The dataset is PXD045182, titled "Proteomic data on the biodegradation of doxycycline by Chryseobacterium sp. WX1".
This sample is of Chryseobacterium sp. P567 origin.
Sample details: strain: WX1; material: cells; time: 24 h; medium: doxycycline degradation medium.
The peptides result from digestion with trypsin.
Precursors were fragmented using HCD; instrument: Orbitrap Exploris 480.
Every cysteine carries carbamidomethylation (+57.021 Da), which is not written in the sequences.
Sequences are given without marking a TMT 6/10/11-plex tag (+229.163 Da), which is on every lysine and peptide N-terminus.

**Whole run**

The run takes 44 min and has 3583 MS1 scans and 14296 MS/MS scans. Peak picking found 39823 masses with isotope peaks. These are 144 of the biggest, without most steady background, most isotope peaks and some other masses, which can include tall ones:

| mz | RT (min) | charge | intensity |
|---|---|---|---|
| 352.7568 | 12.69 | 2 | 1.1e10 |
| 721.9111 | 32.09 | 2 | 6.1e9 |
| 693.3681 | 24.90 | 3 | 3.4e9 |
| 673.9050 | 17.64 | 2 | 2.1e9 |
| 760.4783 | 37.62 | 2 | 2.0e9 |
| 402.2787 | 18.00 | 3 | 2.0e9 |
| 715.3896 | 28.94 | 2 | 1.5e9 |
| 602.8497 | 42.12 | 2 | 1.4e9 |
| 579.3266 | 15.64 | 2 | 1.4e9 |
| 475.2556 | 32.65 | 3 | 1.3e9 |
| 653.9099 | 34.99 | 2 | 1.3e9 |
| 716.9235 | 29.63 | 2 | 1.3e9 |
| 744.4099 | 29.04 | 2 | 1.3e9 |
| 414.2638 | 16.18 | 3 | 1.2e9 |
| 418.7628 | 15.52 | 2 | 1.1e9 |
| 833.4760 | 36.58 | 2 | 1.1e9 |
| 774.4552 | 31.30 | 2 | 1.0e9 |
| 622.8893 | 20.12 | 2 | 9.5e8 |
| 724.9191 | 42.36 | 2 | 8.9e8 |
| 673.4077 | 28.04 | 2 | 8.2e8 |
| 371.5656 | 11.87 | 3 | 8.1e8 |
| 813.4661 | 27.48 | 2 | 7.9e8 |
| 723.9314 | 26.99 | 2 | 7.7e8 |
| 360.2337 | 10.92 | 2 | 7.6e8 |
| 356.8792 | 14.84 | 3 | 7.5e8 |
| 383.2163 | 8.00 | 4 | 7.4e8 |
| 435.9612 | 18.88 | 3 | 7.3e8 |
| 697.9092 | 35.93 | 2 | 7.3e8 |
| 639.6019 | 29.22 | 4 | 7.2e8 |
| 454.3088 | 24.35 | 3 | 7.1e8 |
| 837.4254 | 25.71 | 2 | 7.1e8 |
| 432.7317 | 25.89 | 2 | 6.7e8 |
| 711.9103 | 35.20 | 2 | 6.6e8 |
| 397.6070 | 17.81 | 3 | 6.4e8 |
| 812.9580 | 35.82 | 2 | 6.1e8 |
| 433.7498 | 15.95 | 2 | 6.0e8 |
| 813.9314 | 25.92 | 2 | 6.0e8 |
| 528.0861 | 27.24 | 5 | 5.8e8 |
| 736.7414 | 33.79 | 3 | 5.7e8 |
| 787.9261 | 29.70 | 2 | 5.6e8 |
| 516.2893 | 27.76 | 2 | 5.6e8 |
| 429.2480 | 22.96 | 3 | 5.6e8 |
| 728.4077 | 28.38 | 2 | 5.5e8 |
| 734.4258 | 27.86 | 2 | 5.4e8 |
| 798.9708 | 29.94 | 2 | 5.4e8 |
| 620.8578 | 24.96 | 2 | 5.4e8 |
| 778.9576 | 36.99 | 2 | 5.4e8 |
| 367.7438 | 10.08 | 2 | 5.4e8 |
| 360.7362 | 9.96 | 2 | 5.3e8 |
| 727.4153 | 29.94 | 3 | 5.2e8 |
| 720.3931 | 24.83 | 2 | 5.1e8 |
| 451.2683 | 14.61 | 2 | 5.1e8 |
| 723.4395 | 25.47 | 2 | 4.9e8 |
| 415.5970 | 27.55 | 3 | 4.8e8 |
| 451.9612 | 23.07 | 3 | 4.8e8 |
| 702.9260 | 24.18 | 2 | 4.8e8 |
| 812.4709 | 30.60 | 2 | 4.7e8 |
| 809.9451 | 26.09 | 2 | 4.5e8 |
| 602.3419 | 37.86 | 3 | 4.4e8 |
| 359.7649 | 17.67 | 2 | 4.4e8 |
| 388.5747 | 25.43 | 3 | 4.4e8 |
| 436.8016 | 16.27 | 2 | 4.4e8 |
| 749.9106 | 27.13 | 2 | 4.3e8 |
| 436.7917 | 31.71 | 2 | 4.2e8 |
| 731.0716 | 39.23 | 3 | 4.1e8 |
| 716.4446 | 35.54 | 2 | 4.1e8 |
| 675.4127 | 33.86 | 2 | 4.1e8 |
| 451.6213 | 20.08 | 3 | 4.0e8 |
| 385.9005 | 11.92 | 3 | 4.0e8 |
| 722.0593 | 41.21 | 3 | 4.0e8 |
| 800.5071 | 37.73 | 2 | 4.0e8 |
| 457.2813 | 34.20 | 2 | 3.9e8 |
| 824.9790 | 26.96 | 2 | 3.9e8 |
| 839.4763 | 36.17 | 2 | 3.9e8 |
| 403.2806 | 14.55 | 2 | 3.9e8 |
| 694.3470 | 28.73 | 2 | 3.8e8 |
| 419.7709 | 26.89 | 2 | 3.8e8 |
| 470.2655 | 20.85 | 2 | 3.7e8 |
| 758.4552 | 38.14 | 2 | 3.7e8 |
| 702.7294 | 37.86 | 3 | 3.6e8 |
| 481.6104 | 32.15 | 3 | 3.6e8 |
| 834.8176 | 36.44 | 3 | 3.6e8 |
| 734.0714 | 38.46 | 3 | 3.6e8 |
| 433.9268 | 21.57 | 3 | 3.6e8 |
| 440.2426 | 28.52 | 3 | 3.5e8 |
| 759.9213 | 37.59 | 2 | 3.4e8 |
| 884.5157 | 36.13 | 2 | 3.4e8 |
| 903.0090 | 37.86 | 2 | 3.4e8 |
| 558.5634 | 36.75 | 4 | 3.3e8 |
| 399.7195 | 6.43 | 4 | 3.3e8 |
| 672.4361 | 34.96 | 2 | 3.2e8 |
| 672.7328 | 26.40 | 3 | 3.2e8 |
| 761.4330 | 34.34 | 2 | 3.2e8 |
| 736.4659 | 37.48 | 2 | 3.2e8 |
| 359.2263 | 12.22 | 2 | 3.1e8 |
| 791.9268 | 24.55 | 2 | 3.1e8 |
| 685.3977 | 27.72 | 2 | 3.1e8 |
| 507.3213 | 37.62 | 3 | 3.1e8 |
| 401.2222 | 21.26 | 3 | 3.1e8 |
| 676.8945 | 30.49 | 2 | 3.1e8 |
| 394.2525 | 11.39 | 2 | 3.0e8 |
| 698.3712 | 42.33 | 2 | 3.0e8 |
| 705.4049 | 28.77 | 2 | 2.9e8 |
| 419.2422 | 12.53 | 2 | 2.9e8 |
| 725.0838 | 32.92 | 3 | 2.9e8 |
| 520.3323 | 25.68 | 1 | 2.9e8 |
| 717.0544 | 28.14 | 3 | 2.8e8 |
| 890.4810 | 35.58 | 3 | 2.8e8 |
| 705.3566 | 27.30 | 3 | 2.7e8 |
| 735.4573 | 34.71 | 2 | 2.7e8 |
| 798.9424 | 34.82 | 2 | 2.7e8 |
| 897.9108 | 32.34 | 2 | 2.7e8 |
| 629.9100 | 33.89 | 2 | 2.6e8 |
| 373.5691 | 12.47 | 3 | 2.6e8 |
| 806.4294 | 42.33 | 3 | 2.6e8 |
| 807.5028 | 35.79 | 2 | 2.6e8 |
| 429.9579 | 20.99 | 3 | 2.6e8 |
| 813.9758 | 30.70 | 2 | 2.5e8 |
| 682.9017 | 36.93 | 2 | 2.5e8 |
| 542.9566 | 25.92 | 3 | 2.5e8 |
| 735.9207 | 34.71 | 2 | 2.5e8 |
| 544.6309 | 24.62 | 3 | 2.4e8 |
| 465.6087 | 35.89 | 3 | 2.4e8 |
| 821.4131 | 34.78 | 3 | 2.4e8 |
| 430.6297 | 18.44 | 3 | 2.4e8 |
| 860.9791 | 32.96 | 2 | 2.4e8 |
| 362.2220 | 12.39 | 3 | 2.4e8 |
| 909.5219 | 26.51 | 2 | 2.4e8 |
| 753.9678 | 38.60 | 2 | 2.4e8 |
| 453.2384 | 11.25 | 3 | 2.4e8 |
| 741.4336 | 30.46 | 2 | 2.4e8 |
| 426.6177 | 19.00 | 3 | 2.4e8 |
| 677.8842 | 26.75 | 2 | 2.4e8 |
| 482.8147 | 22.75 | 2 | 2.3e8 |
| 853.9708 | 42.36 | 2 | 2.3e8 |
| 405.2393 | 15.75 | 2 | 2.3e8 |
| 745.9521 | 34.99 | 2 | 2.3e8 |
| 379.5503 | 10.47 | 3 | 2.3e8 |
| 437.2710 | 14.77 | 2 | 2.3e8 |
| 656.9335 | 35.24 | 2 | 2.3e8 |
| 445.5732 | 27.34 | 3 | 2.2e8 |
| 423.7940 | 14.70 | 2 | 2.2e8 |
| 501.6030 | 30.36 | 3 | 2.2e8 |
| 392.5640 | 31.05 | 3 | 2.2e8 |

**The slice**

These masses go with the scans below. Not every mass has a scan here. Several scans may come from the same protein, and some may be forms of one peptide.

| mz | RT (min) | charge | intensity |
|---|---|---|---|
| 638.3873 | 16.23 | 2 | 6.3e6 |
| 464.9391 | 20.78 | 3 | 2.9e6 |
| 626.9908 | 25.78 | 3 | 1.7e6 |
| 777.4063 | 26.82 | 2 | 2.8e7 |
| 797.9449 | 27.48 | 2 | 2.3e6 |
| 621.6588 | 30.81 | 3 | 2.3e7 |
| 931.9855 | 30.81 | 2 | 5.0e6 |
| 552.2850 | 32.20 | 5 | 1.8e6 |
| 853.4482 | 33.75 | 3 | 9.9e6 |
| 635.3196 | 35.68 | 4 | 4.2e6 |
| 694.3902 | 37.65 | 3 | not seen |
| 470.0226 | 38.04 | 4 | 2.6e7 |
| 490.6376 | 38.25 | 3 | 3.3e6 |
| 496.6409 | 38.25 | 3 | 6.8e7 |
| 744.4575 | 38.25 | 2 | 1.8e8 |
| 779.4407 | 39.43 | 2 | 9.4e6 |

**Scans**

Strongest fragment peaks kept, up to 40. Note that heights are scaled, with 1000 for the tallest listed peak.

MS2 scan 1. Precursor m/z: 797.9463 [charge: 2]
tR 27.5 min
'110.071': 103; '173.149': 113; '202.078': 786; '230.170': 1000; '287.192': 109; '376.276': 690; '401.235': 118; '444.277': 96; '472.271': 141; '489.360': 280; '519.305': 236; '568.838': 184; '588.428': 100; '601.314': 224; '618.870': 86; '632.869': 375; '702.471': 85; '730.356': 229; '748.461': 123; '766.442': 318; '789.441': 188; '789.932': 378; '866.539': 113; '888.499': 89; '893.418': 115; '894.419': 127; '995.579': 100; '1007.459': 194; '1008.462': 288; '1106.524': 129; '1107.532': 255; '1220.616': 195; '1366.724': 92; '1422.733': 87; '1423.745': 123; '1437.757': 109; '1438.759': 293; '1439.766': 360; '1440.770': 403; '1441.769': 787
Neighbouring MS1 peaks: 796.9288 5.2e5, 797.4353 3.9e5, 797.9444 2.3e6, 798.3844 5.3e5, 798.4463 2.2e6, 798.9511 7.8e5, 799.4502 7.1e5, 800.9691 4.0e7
Proposed sequence: GNAEEYNVLK (prob. 99%)
Fragment annotation: 230.170 cleaved tag, 287.192 b1, 376.276 y1, 401.235 b2, 444.277 a3, 472.271 b3, 489.360 y2, 588.428 y3, 601.314 b4, 702.471 y4, 730.356 b5, 893.418 b6, 894.419 b6 M+1, 1007.459 b7, 1106.524 b8

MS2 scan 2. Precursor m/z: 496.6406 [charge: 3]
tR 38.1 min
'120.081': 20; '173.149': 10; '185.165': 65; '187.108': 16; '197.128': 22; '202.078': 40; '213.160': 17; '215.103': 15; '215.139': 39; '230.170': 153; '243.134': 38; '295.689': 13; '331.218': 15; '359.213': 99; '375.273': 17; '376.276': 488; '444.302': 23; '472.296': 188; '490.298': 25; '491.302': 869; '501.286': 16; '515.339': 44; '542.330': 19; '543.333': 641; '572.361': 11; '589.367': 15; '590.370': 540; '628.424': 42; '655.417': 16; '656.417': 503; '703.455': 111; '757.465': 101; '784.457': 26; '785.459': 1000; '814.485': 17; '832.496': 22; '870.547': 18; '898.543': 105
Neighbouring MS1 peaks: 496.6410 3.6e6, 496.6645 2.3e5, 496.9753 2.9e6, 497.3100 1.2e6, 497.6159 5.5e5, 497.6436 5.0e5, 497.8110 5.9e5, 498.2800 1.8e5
Proposed sequence: ELAIEIVDK (prob. 99%)
Fragment annotation: 185.165 internal-IV-CO, 187.108 internal-VD-CO, 213.160 internal-IV, 215.103 internal-VD, 215.139 internal-IE-CO, 230.170 cleaved tag, 243.134 internal-IE, 295.689 y3++, 331.218 a1, 359.213 b1, 376.276 y1, 444.302 a2, 472.296 b2, 491.302 y2, 515.339 a3, 543.333 b3, 572.361 y3-H2O, 590.370 y3, 628.424 a4, 656.417 b4, 703.455 y4, 757.465 a5, 785.459 b5, 814.485 y5-H2O, 832.496 y5, 870.547 a6, 898.543 b6

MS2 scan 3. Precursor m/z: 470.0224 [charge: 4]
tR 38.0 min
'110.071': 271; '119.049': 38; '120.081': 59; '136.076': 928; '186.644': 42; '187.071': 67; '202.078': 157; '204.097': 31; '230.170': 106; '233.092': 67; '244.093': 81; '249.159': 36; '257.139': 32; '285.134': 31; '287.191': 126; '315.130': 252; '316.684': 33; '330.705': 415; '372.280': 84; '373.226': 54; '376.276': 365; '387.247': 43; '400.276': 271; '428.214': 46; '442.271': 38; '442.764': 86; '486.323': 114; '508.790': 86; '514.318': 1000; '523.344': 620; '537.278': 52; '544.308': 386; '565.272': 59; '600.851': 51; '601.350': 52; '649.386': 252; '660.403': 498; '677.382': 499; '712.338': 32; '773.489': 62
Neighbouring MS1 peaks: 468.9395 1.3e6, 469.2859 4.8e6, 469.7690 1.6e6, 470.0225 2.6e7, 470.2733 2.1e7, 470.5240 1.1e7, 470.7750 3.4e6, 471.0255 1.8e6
Proposed sequence: GLNYIADQIHFK (prob. 99%)
Fragment annotation: 110.071 imm. H, 120.081 imm. F, 136.076 imm. Y, 187.071 internal-AD, 230.170 cleaved tag, 244.093 internal-DQ, 257.139 internal-HF-CO, 285.134 internal-HF, 287.191 b1, 315.130 internal-ADQ, 330.705 y3++, 372.280 a2, 376.276 y1, 387.247 y4++, 400.276 b2, 428.214 internal-IADQ, 442.764 y5-NH3++, 486.323 a3, 508.790 y6++, 514.318 b3, 523.344 y2, 544.308 y7++, 600.851 y8++, 601.350 y8++ M+1, 649.386 a4, 660.403 y3, 677.382 b4, 773.489 y4

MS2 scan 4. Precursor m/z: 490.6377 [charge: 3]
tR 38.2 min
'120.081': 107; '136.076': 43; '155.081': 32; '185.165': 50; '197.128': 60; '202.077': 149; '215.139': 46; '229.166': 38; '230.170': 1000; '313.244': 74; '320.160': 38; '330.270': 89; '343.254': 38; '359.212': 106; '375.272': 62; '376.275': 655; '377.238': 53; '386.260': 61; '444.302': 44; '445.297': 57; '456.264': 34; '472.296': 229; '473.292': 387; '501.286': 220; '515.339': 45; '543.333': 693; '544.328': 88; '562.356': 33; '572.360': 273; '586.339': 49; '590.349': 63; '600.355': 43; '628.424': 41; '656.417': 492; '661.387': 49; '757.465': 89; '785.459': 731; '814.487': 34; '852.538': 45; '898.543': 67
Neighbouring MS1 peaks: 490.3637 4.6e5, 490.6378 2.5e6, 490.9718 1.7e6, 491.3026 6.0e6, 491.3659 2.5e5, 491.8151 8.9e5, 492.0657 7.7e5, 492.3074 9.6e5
Relative to scan 2, this peptide measures about 18.01 Da lighter. Recurring here: that scan's b1, b2, b3, b4, b5, b6 and y1. Moved by the same mass: that scan's y2 to 473.292, y3 to 572.360, y5 to 814.487.
Proposed sequence: ELAIEIVD(-h2o)K (prob. 90%)
Fragment annotation: 230.170 cleaved tag, 359.212 b1, 376.275 y1, 444.302 a2, 456.264 y2-NH3, 472.296 b2, 473.292 y2, 515.339 a3, 543.333 b3, 572.360 y3, 628.424 a4, 656.417 b4, 757.465 a5, 785.459 b5, 814.487 y5, 898.543 b6

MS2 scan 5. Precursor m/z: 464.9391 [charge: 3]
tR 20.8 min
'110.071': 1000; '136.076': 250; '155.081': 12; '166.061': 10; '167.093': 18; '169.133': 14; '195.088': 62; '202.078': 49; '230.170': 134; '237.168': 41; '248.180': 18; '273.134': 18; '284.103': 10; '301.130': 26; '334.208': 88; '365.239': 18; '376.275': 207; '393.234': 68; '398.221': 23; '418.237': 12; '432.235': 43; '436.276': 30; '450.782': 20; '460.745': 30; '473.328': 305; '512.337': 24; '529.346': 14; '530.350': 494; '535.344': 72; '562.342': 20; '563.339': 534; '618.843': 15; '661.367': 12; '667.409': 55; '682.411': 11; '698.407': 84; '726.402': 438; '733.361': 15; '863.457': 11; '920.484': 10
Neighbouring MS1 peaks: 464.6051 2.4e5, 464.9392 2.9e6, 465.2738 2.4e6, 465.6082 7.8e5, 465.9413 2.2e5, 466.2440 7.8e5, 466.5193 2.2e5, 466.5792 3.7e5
Proposed sequence: YAVYHGPK (prob. 99%)
Fragment annotation: 110.071 imm. H, 136.076 imm. Y, 155.081 internal-GP, 167.093 internal-HG-CO, 195.088 internal-HG, 230.170 cleaved tag, 237.168 y2++, 273.134 internal-YH-CO, 301.130 internal-YH, 334.208 y4++, 365.239 a1, 376.275 y1, 393.234 b1, 432.235 b5++, 436.276 a2, 460.745 b6++, 473.328 y2, 512.337 y3-H2O, 530.350 y3, 535.344 a3, 563.339 b3, 667.409 y4, 698.407 a4, 726.402 b4, 863.457 b5, 920.484 b6

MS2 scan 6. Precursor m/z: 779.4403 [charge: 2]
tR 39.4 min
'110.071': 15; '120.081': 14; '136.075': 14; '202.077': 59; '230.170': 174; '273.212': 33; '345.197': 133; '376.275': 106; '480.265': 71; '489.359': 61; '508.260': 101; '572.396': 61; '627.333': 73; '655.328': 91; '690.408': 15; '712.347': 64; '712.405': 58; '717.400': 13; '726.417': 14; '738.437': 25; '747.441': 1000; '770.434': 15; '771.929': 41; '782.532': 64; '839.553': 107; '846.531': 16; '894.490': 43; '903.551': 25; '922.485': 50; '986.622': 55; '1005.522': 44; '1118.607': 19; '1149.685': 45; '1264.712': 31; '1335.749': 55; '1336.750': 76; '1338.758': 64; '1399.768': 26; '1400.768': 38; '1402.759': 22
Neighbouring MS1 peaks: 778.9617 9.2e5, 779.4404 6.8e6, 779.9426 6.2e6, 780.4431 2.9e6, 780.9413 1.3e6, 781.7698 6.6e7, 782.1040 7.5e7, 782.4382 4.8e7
Proposed sequence: DYFGPLM(ox)LK (prob. 99%)
Fragment annotation: 120.081 imm. F, 136.075 imm. Y, 230.170 cleaved tag, 345.197 b1, 376.275 y1, 480.265 a2, 489.359 y2, 508.260 b2, 572.396 y3-CH4SO, 627.333 a3, 655.328 b3, 712.347 b4, 747.441 prec-CH4SO++, 770.434 prec-H2O++, 782.532 y5-CH4SO, 839.553 y6-CH4SO, 846.531 y5, 894.490 a6, 903.551 y6, 922.485 b6, 986.622 y7-CH4SO, 1005.522 b7-CH4SO, 1118.607 b8-CH4SO, 1149.685 y8-CH4SO

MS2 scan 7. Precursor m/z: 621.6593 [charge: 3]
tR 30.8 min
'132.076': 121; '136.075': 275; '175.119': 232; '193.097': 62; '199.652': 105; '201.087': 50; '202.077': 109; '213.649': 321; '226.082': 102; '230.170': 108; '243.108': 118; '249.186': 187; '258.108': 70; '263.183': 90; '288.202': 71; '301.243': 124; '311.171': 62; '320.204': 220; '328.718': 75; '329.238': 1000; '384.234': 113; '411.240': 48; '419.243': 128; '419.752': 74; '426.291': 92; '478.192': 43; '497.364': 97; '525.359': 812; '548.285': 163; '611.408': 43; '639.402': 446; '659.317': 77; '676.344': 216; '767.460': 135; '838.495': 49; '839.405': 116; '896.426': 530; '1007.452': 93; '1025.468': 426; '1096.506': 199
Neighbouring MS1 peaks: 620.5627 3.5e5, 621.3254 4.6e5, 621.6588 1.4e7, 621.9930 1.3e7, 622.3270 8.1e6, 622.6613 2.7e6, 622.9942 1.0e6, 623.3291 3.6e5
Proposed sequence: VPVNQAEGYQEMIR (prob. 99%)
Fragment annotation: 136.075 imm. Y, 175.119 y1, 201.087 internal-AE, 230.170 cleaved tag, 243.108 internal-NQ, 258.108 internal-QE, 288.202 y2, 301.243 a1, 311.171 internal-PVN, 329.238 b1, 419.243 y3, 426.291 b2, 478.192 internal-EGYQ, 497.364 a3, 525.359 b3, 548.285 y4, 611.408 a4, 639.402 b4, 659.317 y5-NH3, 676.344 y5, 767.460 b5, 838.495 b6, 839.405 y6, 896.426 y7, 1007.452 y8-H2O, 1025.468 y8, 1096.506 y9

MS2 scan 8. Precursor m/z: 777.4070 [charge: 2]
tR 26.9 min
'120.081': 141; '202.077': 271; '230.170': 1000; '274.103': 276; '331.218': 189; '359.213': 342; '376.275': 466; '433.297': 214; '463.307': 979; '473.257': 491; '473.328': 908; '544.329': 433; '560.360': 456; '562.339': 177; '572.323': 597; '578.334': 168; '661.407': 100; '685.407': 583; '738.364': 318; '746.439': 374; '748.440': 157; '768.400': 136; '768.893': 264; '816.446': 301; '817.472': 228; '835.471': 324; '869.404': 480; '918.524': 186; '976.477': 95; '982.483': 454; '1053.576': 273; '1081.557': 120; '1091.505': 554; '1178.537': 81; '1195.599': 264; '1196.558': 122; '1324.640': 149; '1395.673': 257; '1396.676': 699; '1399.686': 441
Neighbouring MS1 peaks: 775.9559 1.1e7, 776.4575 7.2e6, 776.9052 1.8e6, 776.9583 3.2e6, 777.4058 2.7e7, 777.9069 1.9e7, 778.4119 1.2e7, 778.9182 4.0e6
Proposed sequence: ENVLMCDSK (prob. 99%)
Fragment annotation: 230.170 cleaved tag, 331.218 a1, 359.213 b1, 376.275 y1, 463.307 y2, 473.257 b2, 544.329 a3, 572.323 b3, 578.334 y3, 685.407 b4, 738.364 y4, 768.400 prec-H2O++, 768.893 prec-NH3++, 816.446 b5, 869.404 y5, 976.477 b6, 982.483 y6, 1081.557 y7, 1091.505 b7, 1178.537 b8, 1195.599 y8

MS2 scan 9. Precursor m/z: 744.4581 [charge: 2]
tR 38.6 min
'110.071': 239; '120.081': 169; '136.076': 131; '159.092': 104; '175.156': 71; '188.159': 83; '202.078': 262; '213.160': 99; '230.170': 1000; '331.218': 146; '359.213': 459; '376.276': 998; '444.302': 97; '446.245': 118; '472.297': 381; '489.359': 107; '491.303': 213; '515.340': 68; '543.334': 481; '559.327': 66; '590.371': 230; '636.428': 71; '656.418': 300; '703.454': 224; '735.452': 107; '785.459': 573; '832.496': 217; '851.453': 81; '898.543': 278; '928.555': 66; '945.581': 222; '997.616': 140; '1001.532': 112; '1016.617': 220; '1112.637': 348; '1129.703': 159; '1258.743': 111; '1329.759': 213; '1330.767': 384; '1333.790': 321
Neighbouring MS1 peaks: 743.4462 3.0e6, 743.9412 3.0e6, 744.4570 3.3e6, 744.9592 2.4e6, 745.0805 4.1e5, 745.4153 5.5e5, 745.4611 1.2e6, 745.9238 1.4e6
The same neutral mass as scan 2, at another charge. The peaks in common include that scan's b4, b5, b6, y1, y2, y3, y4 and y5.
Proposed sequence: ELAIEIVDK (prob. 99%)
Fragment annotation: 213.160 internal-IV, 230.170 cleaved tag, 331.218 a1, 359.213 b1, 376.276 y1, 444.302 a2, 472.297 b2, 491.303 y2, 515.340 a3, 543.334 b3, 590.371 y3, 656.418 b4, 703.454 y4, 735.452 prec-H2O++, 785.459 b5, 832.496 y5, 898.543 b6, 928.555 y6-NH3, 945.581 y6, 997.616 b7, 1016.617 y7, 1112.637 b8, 1129.703 y8

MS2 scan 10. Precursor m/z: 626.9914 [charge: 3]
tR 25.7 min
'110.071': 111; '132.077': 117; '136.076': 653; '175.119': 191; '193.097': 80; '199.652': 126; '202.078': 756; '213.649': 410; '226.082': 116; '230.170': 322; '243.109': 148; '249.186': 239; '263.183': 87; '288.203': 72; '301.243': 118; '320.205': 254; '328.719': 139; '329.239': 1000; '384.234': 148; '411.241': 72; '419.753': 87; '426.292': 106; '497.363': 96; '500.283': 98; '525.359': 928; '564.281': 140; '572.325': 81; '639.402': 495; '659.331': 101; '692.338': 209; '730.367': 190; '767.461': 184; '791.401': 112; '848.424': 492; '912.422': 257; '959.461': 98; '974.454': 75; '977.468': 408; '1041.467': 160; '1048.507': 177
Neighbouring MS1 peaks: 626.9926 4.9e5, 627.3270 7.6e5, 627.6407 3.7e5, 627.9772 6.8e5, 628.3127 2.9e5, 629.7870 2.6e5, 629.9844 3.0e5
Against scan 7, this peptide measures about 16.00 Da heavier. Shared peaks include scan 7's b1, b2, b3, b4, b5, y1 and y2. Shifted by that mass: scan 7's y4 to 564.281, y5 to 692.338, y7 to 912.422, y8 to 1041.467.
Proposed sequence: VPVNQAEGYQEM(ox)IR (prob. 99%)
Fragment annotation: 136.076 imm. Y, 175.119 y1, 230.170 cleaved tag, 243.109 internal-NQ, 288.203 y2, 301.243 a1, 329.239 b1, 426.292 b2, 497.363 a3, 500.283 y4-CH4SO, 525.359 b3, 564.281 y4, 639.402 b4, 692.338 y5, 767.461 b5, 791.401 y6-CH4SO, 848.424 y7-CH4SO, 912.422 y7, 977.468 y8-CH4SO, 1041.467 y8, 1048.507 y9-CH4SO

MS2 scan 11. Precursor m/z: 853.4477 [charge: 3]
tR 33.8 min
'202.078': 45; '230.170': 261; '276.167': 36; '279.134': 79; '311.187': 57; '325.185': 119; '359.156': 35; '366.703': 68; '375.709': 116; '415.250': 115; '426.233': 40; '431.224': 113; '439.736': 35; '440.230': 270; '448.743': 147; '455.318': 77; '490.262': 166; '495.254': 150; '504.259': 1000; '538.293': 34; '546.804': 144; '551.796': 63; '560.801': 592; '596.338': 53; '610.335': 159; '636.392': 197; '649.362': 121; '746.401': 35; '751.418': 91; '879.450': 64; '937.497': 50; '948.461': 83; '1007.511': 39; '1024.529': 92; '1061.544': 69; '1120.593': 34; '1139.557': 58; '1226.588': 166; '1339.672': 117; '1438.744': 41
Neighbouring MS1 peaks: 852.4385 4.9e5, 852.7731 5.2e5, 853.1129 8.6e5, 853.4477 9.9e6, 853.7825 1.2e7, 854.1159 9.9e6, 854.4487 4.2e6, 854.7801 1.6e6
Proposed sequence: NAPHTEQLVISDSWDKPY (prob. 99%)
Fragment annotation: 230.170 cleaved tag, 279.134 y2, 325.185 b4++, 359.156 internal-TEQ, 366.703 b5-H2O++, 375.709 b5++, 415.250 b2, 431.224 b6-H2O++, 440.230 b6++, 455.318 internal-KP, 495.254 b7-H2O++, 504.259 b7++, 551.796 b8-H2O++, 560.801 b8++, 610.335 b9++, 636.392 y3, 649.362 b4, 746.401 internal-SWDK, 751.418 y4, 879.450 b6, 937.497 y5, 1007.511 b7, 1024.529 y6, 1120.593 b8, 1139.557 y7, 1226.588 y8, 1339.672 y9, 1438.744 y10

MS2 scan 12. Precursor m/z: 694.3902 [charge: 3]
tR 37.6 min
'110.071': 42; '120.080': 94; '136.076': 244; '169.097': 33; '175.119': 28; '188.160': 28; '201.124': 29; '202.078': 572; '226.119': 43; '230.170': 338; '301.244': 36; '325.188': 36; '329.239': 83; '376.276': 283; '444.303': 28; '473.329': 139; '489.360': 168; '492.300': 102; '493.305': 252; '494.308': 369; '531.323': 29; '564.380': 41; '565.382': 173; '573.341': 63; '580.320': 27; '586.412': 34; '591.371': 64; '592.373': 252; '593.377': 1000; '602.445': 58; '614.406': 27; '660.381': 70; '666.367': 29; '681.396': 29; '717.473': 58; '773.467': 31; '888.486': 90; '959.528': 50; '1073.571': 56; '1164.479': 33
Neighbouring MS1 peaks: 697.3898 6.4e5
Proposed sequence: TIESLDANYQDIIK (prob. 99%)
Fragment annotation: 136.076 imm. Y, 230.170 cleaved tag, 376.276 y1, 444.303 b2, 489.360 y2, 573.341 b3, 602.445 y3, 660.381 b4, 717.473 y4, 773.467 b5, 888.486 b6, 959.528 b7, 1073.571 b8

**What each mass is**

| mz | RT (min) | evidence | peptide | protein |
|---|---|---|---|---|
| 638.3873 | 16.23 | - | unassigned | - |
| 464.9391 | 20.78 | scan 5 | YAVYHGPK | gcvP |
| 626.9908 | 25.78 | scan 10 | VPVNQAEGYQEM(ox)IR | gcvP |
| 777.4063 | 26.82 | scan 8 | ENVLMCDSK | NADP-dependent malic enzyme (A0A411DSP2) |
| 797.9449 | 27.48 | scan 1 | GNAEEYNVLK | NADP-dependent malic enzyme (A0A411DSP2) |
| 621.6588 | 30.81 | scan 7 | VPVNQAEGYQEMIR | gcvP |
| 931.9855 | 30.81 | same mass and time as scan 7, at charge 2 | VPVNQAEGYQEMIR | gcvP |
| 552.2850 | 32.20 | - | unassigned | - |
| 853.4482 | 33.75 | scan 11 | NAPHTEQLVISDSWDKPY | gcvP |
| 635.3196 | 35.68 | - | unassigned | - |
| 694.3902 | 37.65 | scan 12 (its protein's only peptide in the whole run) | TIESLDANYQDIIK | Sigma-70 family RNA polymerase sigma factor (A0A5R9PLF0) (rests on one peptide) |
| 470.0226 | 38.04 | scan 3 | GLNYIADQIHFK | gcvP |
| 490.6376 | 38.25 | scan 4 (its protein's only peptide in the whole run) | ELAIEIVD(-h2o)K | rpiB (rests on one peptide) |
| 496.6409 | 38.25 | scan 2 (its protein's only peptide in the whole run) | ELAIEIVDK | rpiB (rests on one peptide) |
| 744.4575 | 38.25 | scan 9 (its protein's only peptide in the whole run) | ELAIEIVDK | rpiB (rests on one peptide) |
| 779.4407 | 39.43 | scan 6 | DYFGPLM(ox)LK | NADP-dependent malic enzyme (A0A411DSP2) |

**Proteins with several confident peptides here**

- Scans 1, 6 and 8: 3 peptides of NADP-dependent malic enzyme (EU348_20275, A0A411DSP2, Chryseobacterium indologenes). These scans cover residues 221-229, 453-462 and 540-548 of its 761 residues.
- Scans 3, 5, 7, 10 and 11: 4 peptides of glycine dehydrogenase (aminomethyl-transferring) (gcvP, A0A411DL98, Chryseobacterium indologenes). These scans cover residues 344-363, 531-544 and 891-908 of its 952 residues.